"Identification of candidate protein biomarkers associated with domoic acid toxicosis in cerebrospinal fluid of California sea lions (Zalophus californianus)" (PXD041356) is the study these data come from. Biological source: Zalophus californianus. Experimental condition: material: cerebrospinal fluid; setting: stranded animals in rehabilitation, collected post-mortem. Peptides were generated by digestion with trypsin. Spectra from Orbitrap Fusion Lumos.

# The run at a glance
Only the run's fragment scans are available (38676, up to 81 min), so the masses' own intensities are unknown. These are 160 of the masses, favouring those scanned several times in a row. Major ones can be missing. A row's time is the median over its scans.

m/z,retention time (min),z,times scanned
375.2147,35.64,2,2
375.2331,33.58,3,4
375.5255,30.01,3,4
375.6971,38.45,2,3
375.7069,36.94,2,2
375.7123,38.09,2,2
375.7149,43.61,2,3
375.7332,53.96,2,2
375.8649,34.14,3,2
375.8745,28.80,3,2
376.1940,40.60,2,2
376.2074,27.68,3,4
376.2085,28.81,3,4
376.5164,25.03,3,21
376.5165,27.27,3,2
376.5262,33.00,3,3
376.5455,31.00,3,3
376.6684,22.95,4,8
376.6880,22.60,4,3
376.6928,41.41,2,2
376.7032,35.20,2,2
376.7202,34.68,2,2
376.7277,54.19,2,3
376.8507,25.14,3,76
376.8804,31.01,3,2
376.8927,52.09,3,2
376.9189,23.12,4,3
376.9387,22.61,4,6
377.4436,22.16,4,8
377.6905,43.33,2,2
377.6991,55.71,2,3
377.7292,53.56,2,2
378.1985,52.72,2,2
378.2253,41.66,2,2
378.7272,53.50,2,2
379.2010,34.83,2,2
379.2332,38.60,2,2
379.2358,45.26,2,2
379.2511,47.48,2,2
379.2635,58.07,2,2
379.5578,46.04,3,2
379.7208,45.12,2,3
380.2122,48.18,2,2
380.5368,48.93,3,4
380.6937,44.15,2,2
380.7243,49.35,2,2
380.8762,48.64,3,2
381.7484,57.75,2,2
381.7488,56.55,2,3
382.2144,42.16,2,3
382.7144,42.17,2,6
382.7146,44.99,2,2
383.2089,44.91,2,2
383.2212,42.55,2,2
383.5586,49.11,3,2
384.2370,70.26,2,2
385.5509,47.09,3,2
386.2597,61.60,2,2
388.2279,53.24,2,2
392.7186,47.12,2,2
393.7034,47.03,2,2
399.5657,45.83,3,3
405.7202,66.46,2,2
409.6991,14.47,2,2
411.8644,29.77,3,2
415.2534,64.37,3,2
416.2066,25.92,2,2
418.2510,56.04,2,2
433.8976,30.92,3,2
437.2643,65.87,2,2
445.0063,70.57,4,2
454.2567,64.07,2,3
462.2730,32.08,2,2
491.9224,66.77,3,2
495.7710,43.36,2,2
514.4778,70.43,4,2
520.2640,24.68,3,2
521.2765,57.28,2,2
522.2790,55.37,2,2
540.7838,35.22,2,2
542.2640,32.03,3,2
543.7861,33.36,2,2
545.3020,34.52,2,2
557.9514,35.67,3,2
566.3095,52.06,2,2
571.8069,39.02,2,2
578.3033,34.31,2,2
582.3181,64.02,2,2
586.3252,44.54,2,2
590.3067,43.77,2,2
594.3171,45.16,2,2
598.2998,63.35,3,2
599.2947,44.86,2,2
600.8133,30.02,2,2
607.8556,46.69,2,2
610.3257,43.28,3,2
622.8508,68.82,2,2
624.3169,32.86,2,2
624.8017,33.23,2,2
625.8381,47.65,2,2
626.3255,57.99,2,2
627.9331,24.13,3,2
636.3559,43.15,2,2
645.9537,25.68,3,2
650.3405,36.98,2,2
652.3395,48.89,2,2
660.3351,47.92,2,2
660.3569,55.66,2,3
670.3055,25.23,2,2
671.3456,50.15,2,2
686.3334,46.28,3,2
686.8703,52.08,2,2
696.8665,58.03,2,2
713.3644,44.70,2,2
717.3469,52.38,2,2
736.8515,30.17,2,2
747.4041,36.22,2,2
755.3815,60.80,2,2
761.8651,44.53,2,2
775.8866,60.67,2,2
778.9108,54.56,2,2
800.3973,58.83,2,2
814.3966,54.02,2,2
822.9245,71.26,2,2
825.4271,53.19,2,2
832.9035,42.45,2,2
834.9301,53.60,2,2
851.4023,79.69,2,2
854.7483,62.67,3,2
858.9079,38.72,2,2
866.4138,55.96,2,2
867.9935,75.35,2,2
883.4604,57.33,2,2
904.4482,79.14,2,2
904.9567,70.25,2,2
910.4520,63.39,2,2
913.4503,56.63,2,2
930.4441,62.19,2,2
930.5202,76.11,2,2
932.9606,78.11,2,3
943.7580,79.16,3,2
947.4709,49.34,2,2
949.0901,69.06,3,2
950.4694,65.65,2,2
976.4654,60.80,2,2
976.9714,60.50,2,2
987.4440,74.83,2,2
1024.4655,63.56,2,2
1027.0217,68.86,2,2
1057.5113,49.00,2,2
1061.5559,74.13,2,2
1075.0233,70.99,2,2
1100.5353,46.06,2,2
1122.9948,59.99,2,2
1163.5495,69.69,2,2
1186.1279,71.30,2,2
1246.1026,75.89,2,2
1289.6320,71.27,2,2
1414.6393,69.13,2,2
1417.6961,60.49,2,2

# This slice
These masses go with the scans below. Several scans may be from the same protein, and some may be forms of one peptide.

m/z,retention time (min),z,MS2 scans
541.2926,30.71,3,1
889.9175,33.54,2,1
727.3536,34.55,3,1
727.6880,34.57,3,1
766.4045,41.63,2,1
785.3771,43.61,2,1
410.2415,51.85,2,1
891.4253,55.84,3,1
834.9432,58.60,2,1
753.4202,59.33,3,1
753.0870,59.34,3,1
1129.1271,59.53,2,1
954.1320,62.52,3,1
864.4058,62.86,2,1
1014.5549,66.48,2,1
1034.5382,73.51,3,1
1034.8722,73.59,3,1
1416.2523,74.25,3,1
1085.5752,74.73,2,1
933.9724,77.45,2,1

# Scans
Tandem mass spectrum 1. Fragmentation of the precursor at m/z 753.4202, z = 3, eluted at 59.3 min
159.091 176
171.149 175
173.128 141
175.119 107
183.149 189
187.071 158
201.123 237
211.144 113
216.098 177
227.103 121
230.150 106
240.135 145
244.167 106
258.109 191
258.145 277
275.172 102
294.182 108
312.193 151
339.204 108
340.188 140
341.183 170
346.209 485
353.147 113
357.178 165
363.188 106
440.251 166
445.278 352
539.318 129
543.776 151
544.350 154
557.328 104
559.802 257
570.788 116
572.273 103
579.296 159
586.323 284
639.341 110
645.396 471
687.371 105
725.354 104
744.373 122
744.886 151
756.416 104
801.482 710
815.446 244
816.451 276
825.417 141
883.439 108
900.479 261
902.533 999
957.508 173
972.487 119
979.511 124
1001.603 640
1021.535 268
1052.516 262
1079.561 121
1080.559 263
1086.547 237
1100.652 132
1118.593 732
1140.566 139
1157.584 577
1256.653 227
Sequence: TKEQVTNVGEAVVTGVTVVAQK at M+1
ID confidence: 0.99
Peak identities: y2 275.172, y3 346.209, y4 445.278, y5 544.350, y6 645.396, y8 801.482, y9 902.533, y10 1001.603, b2 230.150, b5 586.323, b6 687.371, b8 900.479, b9 957.508, b10 1086.547, b10^2 543.776, b11 1157.584, b11^2 579.296, b12 1256.653, y2-NH3 258.145, b3-H2O 341.183, b11-NH3 1140.566, b11-NH3^2 570.788, int VT-CO 173.128, int GE 187.071, int VT 201.123, int TN 216.098, int EQ 258.109, int EQV 357.178

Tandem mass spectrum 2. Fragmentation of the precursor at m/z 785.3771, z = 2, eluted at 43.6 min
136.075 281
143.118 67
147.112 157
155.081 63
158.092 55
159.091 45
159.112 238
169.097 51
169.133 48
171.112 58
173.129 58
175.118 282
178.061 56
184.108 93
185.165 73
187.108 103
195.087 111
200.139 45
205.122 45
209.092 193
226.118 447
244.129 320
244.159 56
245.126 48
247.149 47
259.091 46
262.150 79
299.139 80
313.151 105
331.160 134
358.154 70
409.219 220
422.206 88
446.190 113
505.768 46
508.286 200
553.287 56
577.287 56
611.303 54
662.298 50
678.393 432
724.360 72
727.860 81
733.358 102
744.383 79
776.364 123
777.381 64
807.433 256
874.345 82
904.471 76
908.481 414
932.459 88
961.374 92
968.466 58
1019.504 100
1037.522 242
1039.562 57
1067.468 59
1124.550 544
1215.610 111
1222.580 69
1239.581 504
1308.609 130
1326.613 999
Sequence: DKSDSETEGLVFSR
ID confidence: 0.99
Peak identities: y1 175.118, y2 262.150, y3 409.219, y4 508.286, y6 678.393, y7 807.433, y8 908.481, y9 1037.522, y10 1124.550, y11 1239.581, y12 1326.613, y13^2 727.860, b2 244.129, b3 331.160, b4 446.190, y1-NH3 158.092, y2-NH3 245.126, y9-H2O 1019.504, b2-H2O 226.118, b3-H2O 313.151, b8-H2O 874.345, precursor-H2O^2 776.364, int GL-CO 143.118, int GL 171.112

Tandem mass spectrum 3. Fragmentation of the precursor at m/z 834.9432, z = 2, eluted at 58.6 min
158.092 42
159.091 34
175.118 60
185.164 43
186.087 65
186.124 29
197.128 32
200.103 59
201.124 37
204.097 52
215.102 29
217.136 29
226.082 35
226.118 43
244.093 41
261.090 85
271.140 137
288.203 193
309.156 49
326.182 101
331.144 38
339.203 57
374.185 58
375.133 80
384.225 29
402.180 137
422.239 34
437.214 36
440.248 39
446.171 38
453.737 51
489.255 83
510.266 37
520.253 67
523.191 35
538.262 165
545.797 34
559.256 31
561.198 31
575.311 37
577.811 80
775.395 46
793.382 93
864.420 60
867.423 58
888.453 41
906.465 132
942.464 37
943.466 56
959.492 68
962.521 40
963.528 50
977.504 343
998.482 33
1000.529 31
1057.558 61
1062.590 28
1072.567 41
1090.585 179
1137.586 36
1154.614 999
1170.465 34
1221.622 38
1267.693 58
Sequence: GAAAMIPGPQTVATDIR
ID confidence: 0.99
Peak identities: y1 175.118, y2 288.203, y5 575.311, y9 1000.529, y10 1057.558, y11 1154.614, y11^2 577.811, y12 1267.693, b3 200.103, b4 271.140, b5 402.180, y1-NH3 158.092, y11-NH3 1137.586, a5 374.185, int TV 201.124, int PQ 226.118

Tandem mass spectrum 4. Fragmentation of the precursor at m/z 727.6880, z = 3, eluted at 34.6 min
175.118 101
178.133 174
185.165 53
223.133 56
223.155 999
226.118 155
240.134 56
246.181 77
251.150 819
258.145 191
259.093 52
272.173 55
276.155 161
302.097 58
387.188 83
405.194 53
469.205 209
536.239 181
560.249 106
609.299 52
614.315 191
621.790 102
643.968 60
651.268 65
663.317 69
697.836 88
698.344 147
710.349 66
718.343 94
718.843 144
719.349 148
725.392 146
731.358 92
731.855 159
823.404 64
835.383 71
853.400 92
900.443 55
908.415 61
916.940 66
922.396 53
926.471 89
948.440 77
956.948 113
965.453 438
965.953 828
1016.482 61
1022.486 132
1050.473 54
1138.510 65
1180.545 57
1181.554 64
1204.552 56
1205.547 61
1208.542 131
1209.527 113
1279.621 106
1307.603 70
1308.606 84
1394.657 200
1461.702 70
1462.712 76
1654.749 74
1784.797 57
Sequence: HLPQQDTRPAGQSLDMEEK at M+1
ID confidence: 0.90
Peak identities: y2 276.155, y3 405.194, y4 536.239, y5 651.268, y11 1204.552, y13 1461.702, y13^2 731.358, y17^2 965.453, y17^3 643.968, b2 251.150, b6 719.349, y2-H2O 258.145, y3-H2O 387.188, y16-NH3^2 908.415, y17-NH3^2 956.948, a2 223.155, int PQ 226.118, int EE 259.093, int PQQD 469.205, y13^2 iso1 731.855, y17^2 iso1 965.953, y11 iso1 1205.547, y13 iso1 1462.712

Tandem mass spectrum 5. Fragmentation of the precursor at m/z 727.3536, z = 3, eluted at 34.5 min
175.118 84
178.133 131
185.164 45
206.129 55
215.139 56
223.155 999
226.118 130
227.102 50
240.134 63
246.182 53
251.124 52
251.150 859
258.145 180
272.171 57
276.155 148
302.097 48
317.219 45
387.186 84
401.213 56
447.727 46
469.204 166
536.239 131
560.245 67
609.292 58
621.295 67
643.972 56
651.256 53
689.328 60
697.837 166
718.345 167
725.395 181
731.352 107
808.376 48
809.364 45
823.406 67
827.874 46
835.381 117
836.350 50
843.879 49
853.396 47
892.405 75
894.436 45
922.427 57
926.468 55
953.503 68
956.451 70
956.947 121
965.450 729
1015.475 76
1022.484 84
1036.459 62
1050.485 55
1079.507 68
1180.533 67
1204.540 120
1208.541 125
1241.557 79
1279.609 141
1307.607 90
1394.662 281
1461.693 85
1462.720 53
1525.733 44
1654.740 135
Sequence: HLPQQDTRPAGQSLDMEEK
ID confidence: 0.90
Peak identities: y2 276.155, y4 536.239, y5 651.256, y9 1036.459, y11 1204.540, y13 1461.693, y13^2 731.352, y17^2 965.450, y17^3 643.972, b2 251.150, y2-H2O 258.145, y3-H2O 387.186, y15-H2O^2 843.879, y17-H2O^2 956.451, y17-NH3^2 956.947, a2 223.155, int PQ 226.118, int PQQD 469.204

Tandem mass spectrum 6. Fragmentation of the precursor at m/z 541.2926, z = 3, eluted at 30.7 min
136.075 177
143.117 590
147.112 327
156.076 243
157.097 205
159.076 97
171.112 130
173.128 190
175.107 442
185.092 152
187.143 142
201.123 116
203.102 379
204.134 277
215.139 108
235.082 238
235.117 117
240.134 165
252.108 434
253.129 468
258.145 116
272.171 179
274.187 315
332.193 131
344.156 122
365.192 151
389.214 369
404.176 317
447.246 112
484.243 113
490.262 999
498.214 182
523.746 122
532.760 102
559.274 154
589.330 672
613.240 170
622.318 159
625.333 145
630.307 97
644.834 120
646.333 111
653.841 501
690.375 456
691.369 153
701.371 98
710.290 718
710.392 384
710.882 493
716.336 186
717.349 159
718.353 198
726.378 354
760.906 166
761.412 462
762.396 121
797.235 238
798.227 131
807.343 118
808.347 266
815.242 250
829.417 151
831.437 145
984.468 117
Sequence: TTICGKGLSATVTGGQK
ID confidence: 0.99
Peak identities: y1 147.112, y3 332.193, y4 389.214, y5 490.262, y6 589.330, y7 690.375, y8 761.412, y14^2 653.841, y16^2 760.906, b2 203.102, y2-NH3 258.145, y14-H2O^2 644.834, y15-H2O^2 701.371, b2-H2O 185.092, a2 175.107, int TGGQ 344.156

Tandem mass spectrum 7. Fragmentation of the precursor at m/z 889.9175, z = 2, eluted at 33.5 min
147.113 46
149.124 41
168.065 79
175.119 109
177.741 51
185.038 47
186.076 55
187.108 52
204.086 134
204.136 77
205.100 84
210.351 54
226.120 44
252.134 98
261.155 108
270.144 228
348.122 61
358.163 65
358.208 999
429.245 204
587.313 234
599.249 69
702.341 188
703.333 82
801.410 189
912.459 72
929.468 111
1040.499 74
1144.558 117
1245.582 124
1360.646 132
Sequence: VSTMDTSQQVDGTAPGGK
ID confidence: 0.99
Peak identities: y1 147.113, y2 204.136, y3 261.155, y4 358.208, y5 429.245, y7 587.313, y8 702.341, y9 801.410, y10 929.468, y12 1144.558, y14 1360.646, b2 187.108, y11-NH3 1040.499, b3-H2O 270.144, int APG 226.120, int TMD 348.122

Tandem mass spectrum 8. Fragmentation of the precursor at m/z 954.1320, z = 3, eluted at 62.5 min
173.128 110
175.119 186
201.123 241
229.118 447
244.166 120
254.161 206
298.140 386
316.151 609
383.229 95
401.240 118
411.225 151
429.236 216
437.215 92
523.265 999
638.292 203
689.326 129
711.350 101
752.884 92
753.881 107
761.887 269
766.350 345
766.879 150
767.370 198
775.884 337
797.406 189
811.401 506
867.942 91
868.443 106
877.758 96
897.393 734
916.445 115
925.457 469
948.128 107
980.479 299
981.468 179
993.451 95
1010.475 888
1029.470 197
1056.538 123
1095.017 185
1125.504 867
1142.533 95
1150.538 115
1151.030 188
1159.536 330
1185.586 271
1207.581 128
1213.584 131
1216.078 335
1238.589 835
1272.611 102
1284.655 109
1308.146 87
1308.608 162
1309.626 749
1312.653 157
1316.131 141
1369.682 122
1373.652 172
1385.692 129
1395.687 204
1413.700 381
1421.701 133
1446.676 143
Sequence: IDSLLENDRQQTHALDIMQDSFNR at M+1
ID confidence: 0.90
Peak identities: y1 175.119, y4 523.265, y5 638.292, y6 766.350, y7 897.393, y8 1010.475, y9 1125.504, y10 1238.589, y11 1309.626, y12 1446.676, y16^2 980.479, y18^2 1095.017, y19^2 1159.536, y20^2 1216.078, y21^2 1272.611, y22^2 1316.131, y22^3 877.758, y23^2 1373.652, b2 229.118, b3 316.151, b4 429.236, b9 1056.538, b11 1312.653, b12 1413.700, b13^2 775.884, b14^2 811.401, b15^2 867.942, b16^2 925.457, y8-NH3 993.451, y17-NH3^2 1029.470, y19-H2O^2 1150.538, y19-NH3^2 1151.030, b3-H2O 298.140, b4-H2O 411.225, b12-H2O 1395.687, b13-H2O^2 766.879, b13-NH3^2 767.370, b16-H2O^2 916.445, a2 201.123, a4 401.240, a11 1284.655, precursor-NH3^3 948.128, int HALD 437.215, b15^2 iso1 868.443

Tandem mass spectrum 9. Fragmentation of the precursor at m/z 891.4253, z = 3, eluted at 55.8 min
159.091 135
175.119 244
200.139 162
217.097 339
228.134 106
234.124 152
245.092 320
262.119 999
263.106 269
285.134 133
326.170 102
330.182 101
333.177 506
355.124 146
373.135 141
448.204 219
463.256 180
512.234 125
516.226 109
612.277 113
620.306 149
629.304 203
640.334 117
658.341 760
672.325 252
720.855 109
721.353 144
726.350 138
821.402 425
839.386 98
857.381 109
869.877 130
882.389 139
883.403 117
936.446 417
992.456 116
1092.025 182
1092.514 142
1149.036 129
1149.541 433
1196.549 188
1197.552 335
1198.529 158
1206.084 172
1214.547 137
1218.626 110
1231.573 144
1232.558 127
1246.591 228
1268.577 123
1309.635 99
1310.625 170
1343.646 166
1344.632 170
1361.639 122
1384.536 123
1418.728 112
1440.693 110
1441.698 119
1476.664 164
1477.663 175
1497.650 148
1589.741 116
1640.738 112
Sequence: FNIDGN[+0.9840]TERPSPPPNVDYPLDGEK
ID confidence: 0.65
Competing matches: FNIDGNTERPSPPPNVDYPLDGEK at M+1 (confidence 0.10)
A deamidated peptide is hard to tell from a heavier isotope of the unmodified one.
Peak identities, assuming the first: y3 333.177, y4 448.204, y6 658.341, y7 821.402, y10 1149.541, y11 1246.591, y12 1343.646, y12^2 672.325, y13 1440.693, y13^2 720.855, y20^2 1092.025, y22^2 1206.084, b2 262.119, b11 1232.558, y6-H2O 640.334, y22-NH3^2 1197.552, b2-NH3 245.092, b9-NH3^2 516.226, b11-H2O 1214.547, a2 234.124, int NI-CO 200.139, int NI 228.134, int PLD 326.170, int PLDGE 512.234, int PPPNVD 620.306, y13^2 iso1 721.353, y13 iso1 1441.698

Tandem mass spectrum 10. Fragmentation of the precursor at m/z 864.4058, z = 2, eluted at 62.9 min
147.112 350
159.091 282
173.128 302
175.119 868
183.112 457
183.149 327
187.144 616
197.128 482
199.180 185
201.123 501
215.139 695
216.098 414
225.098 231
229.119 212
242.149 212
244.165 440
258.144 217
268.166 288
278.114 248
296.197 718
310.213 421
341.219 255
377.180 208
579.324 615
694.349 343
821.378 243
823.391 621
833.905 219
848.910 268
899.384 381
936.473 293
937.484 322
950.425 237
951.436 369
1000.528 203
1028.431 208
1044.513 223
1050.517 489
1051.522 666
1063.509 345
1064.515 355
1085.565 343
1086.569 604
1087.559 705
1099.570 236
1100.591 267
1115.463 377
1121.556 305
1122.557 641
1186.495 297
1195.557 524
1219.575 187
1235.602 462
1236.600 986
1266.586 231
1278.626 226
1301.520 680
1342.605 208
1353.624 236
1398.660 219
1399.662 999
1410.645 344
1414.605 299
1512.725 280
Sequence: VTLLDASEYECEVEK
ID confidence: 0.99
Peak identities: y1 147.112, y7 899.384, y8 1028.431, y9 1115.463, y10 1186.495, y11 1301.520, y12 1414.605, b2 201.123, b10 1121.556, y2-H2O 258.144, b2-H2O 183.112, b3-H2O 296.197, a2 173.128

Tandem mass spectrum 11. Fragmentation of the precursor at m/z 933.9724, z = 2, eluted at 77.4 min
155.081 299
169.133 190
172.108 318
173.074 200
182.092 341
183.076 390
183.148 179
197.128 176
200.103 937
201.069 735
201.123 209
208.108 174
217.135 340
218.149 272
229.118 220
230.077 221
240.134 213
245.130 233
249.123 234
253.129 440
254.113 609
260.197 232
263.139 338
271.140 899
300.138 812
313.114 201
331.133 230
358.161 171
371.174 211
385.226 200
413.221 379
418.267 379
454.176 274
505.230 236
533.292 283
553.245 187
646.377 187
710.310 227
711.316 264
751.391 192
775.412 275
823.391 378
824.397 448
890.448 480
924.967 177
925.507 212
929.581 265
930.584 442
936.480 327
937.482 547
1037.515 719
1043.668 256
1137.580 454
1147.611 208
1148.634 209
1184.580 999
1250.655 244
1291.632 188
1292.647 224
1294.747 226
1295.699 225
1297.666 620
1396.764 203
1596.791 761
Sequence: QAAPCVLFFDELDSIAK
ID confidence: 0.99
Peak identities: y2 218.149, y4 418.267, y5 533.292, y6 646.377, y7 775.412, y8 890.448, y9 1037.515, y10 1184.580, y11 1297.666, y14 1596.791, b2 200.103, b3 271.140, y2-NH3 201.123, b2-H2O 182.092, b2-NH3 183.076, b3-H2O 253.129, b3-NH3 254.113, b5-NH3 454.176, b6-NH3 553.245, a2 172.108, precursor-H2O^2 924.967, int PC-CO 173.074, int PC 201.069, int LD 229.118, int AAP 240.134, int PCV 300.138, int DEL 358.161, int APCV 371.174, int PCVL 413.221, int FDEL 505.230

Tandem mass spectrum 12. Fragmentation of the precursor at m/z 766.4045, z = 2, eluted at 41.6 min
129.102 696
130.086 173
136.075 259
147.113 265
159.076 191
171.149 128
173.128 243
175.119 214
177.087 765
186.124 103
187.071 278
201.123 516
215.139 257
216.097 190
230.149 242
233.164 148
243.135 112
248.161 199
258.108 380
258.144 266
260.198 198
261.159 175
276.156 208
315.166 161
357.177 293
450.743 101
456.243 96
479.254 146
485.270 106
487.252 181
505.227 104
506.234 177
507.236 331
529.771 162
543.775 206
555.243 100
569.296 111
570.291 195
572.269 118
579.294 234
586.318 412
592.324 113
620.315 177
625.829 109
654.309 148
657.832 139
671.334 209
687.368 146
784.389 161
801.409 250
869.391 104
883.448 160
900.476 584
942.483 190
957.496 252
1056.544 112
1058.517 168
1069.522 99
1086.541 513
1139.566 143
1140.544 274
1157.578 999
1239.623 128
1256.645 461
Sequence: TKEQVTNVGEAVVTG
ID confidence: 0.98
Peak identities: y2 177.087, y3 276.156, b2 230.149, b4 487.252, b5 586.318, b6 687.368, b7 801.409, b8 900.476, b8^2 450.743, b9 957.496, b9^2 479.254, b10 1086.541, b10^2 543.775, b11 1157.578, b11^2 579.294, b12 1256.645, y2-H2O 159.076, y3-H2O 258.144, b5-NH3 569.296, b7-NH3 784.389, b8-NH3 883.448, b10-NH3 1069.522, b11-H2O 1139.566, b11-NH3 1140.544, b11-H2O^2 570.291, b12-NH3 1239.623, b12-NH3^2 620.315, int VT-CO 173.128, int GE 187.071, int VT 201.123, int TN 216.097, int EQ 258.108, int VTN 315.166, int EQV 357.177, int KEQV 485.270

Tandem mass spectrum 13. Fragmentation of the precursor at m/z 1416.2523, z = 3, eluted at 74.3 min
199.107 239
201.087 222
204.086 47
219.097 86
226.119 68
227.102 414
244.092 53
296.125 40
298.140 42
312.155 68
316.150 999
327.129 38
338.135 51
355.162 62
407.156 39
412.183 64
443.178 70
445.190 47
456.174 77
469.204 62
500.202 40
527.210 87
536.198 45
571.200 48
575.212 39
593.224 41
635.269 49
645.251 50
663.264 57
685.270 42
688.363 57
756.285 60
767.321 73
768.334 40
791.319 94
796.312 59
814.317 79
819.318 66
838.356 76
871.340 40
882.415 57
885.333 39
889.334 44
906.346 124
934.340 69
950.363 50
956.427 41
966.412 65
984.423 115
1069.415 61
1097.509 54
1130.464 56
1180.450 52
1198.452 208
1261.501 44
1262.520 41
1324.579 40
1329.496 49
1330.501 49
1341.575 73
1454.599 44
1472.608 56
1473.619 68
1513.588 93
Sequence: SEEGGPQEGILEDMPVDPDNEAYEMPSEEGYQDYEPEA at M+1
ID confidence: 0.85
Peak identities: y2 219.097, y3 316.150, y4 445.190, y11 1329.496, y13 1513.588, b7 685.270, b8 814.317, b9 871.340, b10 984.423, b11 1097.509, b13 1341.575, b14 1472.608, y2-H2O 201.087, y3-H2O 298.140, b8-H2O 796.312, b10-H2O 966.412, b14-H2O 1454.599, a10 956.427, int EGG 244.092, int PVD 312.155, int PDN 327.129, int PQE 355.162, int YQD 407.156, int GPQE 412.183, int PSEE 443.178, int PDNE 456.174, int PDNEA 527.210, int QDYE 536.198, int PSEEGY 663.264, y11 iso1 1330.501, b14 iso1 1473.619

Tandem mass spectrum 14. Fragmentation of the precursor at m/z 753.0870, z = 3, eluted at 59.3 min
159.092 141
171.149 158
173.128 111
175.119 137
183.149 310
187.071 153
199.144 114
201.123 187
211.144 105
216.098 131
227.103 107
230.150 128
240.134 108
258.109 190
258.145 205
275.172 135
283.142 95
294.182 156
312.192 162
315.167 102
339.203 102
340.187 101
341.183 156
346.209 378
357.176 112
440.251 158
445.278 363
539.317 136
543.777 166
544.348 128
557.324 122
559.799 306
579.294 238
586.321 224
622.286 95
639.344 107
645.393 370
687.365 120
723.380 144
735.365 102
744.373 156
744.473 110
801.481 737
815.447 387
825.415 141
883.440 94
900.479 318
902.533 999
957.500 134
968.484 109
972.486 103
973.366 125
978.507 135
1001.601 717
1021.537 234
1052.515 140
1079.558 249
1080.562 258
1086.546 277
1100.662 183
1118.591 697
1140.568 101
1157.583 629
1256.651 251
Relative to scan 12, this peptide measures about 725.44 Da heavier. Shared peaks include that scan's b6, b8, b9, b10, b10^2, b11, b11^2 and b12. Shifted by that mass: scan 12's y2 to 902.533 (y9 here), y3 to 1001.601 (y10 here).
Sequence: TKEQVTNVGEAVVTGVTVVAQK
ID confidence: 0.99
Peak identities: y2 275.172, y3 346.209, y4 445.278, y5 544.348, y6 645.393, y8 801.481, y9 902.533, y10 1001.601, y11 1100.662, b2 230.150, b5 586.321, b6 687.365, b8 900.479, b9 957.500, b10 1086.546, b10^2 543.777, b11 1157.583, b11^2 579.294, b12 1256.651, y2-NH3 258.145, b3-H2O 341.183, int VV-CO 171.149, int VT-CO 173.128, int GE 187.071, int VV 199.144, int VT 201.123, int TN 216.098, int EQ 258.109, int VTN 315.167, int EQV 357.176

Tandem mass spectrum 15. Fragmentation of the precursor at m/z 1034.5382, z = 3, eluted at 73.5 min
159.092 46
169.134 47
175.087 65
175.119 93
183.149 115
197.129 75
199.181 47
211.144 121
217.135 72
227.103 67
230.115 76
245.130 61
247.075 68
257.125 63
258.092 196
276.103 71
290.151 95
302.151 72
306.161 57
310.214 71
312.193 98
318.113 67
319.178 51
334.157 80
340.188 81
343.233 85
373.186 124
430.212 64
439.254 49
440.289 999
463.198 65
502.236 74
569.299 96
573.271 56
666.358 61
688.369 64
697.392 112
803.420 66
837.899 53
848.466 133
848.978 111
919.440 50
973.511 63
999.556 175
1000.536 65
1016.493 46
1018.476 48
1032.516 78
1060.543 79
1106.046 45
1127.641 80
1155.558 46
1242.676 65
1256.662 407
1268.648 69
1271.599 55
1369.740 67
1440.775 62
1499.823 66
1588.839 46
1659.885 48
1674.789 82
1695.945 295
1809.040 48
Sequence: GSMVGPFQEAAFALPVSGLDKPVFTDPPVK
ID confidence: 0.90
Peak identities: y3 343.233, y4 440.289, y7 803.420, y9 999.556, y10 1127.641, y11 1242.676, y14 1499.823, y16 1695.945, y16^2 848.466, y17 1809.040, b3 276.103, b3-H2O 258.092, int AAF 290.151, int GPF 302.151, int LPV 310.214, int PFQ 373.186, int GPFQ 430.212, int PFQE 502.236, int PVSGLD 569.299, int PFQEA 573.271

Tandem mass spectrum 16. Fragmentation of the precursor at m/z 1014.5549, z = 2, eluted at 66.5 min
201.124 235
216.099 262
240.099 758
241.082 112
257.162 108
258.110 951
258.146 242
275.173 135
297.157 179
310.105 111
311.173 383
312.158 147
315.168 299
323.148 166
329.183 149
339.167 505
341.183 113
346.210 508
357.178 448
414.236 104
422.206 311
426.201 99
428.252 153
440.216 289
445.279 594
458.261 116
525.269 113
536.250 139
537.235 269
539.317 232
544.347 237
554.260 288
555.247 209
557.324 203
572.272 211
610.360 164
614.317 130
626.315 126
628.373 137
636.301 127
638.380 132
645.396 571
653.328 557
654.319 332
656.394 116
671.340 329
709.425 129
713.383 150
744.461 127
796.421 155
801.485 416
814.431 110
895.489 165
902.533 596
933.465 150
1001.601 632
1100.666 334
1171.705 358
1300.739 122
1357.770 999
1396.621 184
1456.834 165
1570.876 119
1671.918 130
Against scan 14, the neutral mass is about 229.14 Da lighter. Recurring here: scan 14's y3, y4, y5, y6, y8, y9, y10 and y11. Shifted by that mass: scan 14's b5 to 357.178 (b3 here), b8 to 671.340 (b6 here).
Sequence: EQVTNVGEAVVTGVTVVAQK
ID confidence: 0.99
Peak identities: y2 275.173, y3 346.210, y4 445.279, y5 544.347, y6 645.396, y7 744.461, y8 801.485, y9 902.533, y10 1001.601, y11 1100.666, y12 1171.705, y13 1300.739, y14 1357.770, y15 1456.834, y16 1570.876, y17 1671.918, b2 258.110, b3 357.178, b5 572.272, b6 671.340, y2-H2O 257.162, y2-NH3 258.146, y4-NH3 428.252, y6-NH3 628.373, b2-H2O 240.099, b2-NH3 241.082, b3-H2O 339.167, b4-H2O 440.216, b5-H2O 554.260, b5-NH3 555.247, b6-H2O 653.328, b6-NH3 654.319, a3 329.183, int VT 201.124, int TN 216.099, int VTN-H2O 297.157, int VTN 315.168, int VTNV 414.236

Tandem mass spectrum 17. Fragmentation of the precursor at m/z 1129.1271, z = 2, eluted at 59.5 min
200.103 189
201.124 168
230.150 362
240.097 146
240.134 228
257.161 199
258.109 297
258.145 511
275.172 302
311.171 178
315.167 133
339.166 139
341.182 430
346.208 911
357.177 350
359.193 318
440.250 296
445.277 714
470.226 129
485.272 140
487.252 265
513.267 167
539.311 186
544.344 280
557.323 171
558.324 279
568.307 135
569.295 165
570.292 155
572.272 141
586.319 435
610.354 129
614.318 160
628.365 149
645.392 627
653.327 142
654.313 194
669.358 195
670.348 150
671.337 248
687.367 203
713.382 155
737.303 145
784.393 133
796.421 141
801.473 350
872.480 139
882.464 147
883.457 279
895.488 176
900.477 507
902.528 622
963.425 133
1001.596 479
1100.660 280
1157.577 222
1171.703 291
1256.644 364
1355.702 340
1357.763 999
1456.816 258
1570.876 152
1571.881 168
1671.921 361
The same neutral mass as scan 14, at another charge and at about the same time. Recurring here: scan 14's y3, y4, y5, y6, y8, y9, y10 and y11.
Sequence: TKEQVTNVGEAVVTGVTVVAQK
ID confidence: 0.99
Peak identities: y2 275.172, y3 346.208, y4 445.277, y5 544.344, y6 645.392, y8 801.473, y9 902.528, y10 1001.596, y11 1100.660, y12 1171.703, y14 1357.763, y16 1570.876, y17 1671.921, b2 230.150, b3 359.193, b4 487.252, b5 586.319, b6 687.367, b8 900.477, b11 1157.577, b12 1256.644, b13 1355.702, y2-H2O 257.161, y2-NH3 258.145, y6-NH3 628.365, b3-H2O 341.182, b4-NH3 470.226, b5-H2O 568.307, b5-NH3 569.295, b6-H2O 669.358, b8-H2O 882.464, b8-NH3 883.457, b11-H2O^2 570.292, a5 558.324, a8 872.480, int AQ 200.103, int VT 201.124, int EQ-H2O 240.097, int EQ 258.109, int VTN 315.167, int EQV-H2O 339.166, int EQV 357.177, int KEQV 485.272, y16 iso1 1571.881

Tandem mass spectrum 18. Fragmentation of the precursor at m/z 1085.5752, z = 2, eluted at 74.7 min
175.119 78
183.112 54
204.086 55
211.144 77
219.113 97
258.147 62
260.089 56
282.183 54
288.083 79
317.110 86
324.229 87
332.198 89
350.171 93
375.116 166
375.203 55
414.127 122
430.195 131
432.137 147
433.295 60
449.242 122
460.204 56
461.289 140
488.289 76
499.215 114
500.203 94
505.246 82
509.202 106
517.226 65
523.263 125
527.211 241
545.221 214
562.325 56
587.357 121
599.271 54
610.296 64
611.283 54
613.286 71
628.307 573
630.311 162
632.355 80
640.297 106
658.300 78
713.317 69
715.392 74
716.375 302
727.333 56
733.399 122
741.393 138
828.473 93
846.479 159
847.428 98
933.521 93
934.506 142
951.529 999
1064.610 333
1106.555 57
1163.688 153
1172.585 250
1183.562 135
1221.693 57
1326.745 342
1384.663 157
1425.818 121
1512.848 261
Sequence: LGSGDDISVYVIPLIHGNTLS
ID confidence: 0.99
Peak identities: y6 628.307, y7 741.393, y9 951.529, y10 1064.610, y11 1163.688, y12 1326.745, y13 1425.818, y14 1512.848, b3 258.147, b5 430.195, b6 545.221, b7 658.300, y6-H2O 610.296, y6-NH3 611.283, y9-H2O 933.521, y9-NH3 934.506, b6-H2O 527.211, b7-H2O 640.297, b8-H2O 727.333, a6 517.226, a7 630.311, int IP 211.144, int SGD 260.089, int GDD 288.083, int GSGD 317.110, int IPL 324.229, int SVY 350.171, int SGDD 375.116, int SVYV 449.242, int PLIH 461.289, int PLIHGN 632.355

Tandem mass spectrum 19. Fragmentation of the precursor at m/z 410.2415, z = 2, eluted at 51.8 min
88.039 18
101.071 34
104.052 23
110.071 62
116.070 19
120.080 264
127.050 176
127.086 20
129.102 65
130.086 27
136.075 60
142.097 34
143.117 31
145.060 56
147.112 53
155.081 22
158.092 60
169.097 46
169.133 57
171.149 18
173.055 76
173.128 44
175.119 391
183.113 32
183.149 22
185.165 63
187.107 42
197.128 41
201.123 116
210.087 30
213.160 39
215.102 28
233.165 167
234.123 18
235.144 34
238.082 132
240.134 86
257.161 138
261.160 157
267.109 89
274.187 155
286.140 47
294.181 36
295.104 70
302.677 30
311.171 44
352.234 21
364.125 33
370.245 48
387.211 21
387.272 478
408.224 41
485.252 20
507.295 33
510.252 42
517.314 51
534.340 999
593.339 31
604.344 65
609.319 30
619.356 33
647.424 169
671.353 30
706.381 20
Sequence: GDIFLVR
ID confidence: 0.90
Competing matches: GDLFIVR (confidence 0.05)
Mass alone cannot separate the I and L versions.
Peak identities, assuming the first: y1 175.119, y2 274.187, y3 387.272, y4 534.340, y5 647.424, b2 173.055, b3 286.140, y1-NH3 158.092, y2-NH3 257.161, y3-NH3 370.245, y4-NH3 517.314, a2 145.060, int LV-CO 185.165, int LV 213.160, int IF-CO 233.165, int IF 261.160, immonium D 88.039, immonium F 120.080

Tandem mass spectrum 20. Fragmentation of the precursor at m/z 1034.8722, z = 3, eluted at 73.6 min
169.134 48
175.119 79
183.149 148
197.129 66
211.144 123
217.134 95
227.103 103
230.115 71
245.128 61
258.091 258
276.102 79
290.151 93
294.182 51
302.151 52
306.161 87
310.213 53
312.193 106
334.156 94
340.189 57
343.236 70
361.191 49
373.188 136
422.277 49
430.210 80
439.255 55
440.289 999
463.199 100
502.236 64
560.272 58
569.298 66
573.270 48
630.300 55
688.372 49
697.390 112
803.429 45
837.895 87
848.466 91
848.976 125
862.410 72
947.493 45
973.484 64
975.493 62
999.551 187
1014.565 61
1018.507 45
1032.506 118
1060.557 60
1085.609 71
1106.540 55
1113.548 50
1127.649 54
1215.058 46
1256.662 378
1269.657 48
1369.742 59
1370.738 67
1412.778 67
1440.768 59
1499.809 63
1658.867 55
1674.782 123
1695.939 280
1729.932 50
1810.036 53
Sequence: GSMVGPFQEAAFALPVSGLDKPVFTDPPVK at M+1
ID confidence: 0.65
Competing matches: GSMVGPFQ[+0.9840]EAAFALPVSGLDKPVFTDPPVK (confidence 0.25)
A deamidated peptide is hard to tell from a heavier isotope of the unmodified one.
Peak identities, assuming the first: y3 343.236, y4 440.289, y7 803.429, y9 999.551, y10 1127.649, y13 1412.778, y14 1499.809, y16 1695.939, y16^2 848.466, b3 276.102, y4-H2O 422.277, b3-H2O 258.091, int AAF 290.151, int PPV 294.182, int GPF 302.151, int LPV 310.213, int PFQ 373.188, int GPFQ 430.210, int PVFTD 560.272, int PFQEA 573.270

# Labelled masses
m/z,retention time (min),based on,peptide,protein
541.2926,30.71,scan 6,TTICGKGLSATVTGGQK,PLP1
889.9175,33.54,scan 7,VSTMDTSQQVDGTAPGGK,EPB41L1
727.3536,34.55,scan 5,HLPQQDTRPAGQSLDMEEK,EPB41L1
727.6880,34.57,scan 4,HLPQQDTRPAGQSLDMEEK at M+1,EPB41L1
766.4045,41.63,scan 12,TKEQVTNVGEAVVTG,SNCA
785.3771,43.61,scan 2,DKSDSETEGLVFSR,EPB41L1
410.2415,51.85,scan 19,GDIFLVR,Transitional endoplasmic reticulum ATPase (A0A6J2EUU9)
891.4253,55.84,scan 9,FNIDGN[+0.9840]TERPSPPPNVDYPLDGEK (uncertain),"Actin-related protein 10 (A0A6P9F2M7), if the peptide is right"
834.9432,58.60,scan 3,GAAAMIPGPQTVATDIR,EPB41L1
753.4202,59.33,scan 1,TKEQVTNVGEAVVTGVTVVAQK at M+1,SNCA
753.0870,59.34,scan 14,TKEQVTNVGEAVVTGVTVVAQK,SNCA
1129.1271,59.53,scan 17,TKEQVTNVGEAVVTGVTVVAQK,SNCA
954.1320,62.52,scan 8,IDSLLENDRQQTHALDIMQDSFNR at M+1,CLU
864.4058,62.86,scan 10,VTLLDASEYECEVEK,EPB41L1
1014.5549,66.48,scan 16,EQVTNVGEAVVTGVTVVAQK,SNCA
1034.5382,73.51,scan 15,GSMVGPFQEAAFALPVSGLDKPVFTDPPVK,PIN4
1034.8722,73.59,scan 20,GSMVGPFQEAAFALPVSGLDKPVFTDPPVK at M+1 (uncertain),PIN4
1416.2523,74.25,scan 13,SEEGGPQEGILEDMPVDPDNEAYEMPSEEGYQDYEPEA at M+1,SNCA
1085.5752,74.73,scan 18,LGSGDDISVYVIPLIHGNTLS,PPM1H
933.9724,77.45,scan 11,QAAPCVLFFDELDSIAK,Transitional endoplasmic reticulum ATPase (A0A6J2EUU9)

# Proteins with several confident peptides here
- Scans 1, 12, 13, 14, 16 and 17: 4 peptides of Alpha-synuclein (SNCA, A0A6J2DGW1). These scans cover residues 59-80 and 103-140 of its 140 residues.
- Scans 2, 3, 4, 5, 7 and 10: 5 peptides of Protein 4.1 (EPB41L1, A0A6J2FHG5). These scans cover residues 98-116, 151-165, 1437-1450, 1512-1529 and 1556-1572 of its 1672 residues.
- Scans 11 and 19: 2 peptides of Transitional endoplasmic reticulum ATPase (LOC113934257, A0A6J2EUU9). These scans cover residues 149-155 and 568-584 of its 806 residues.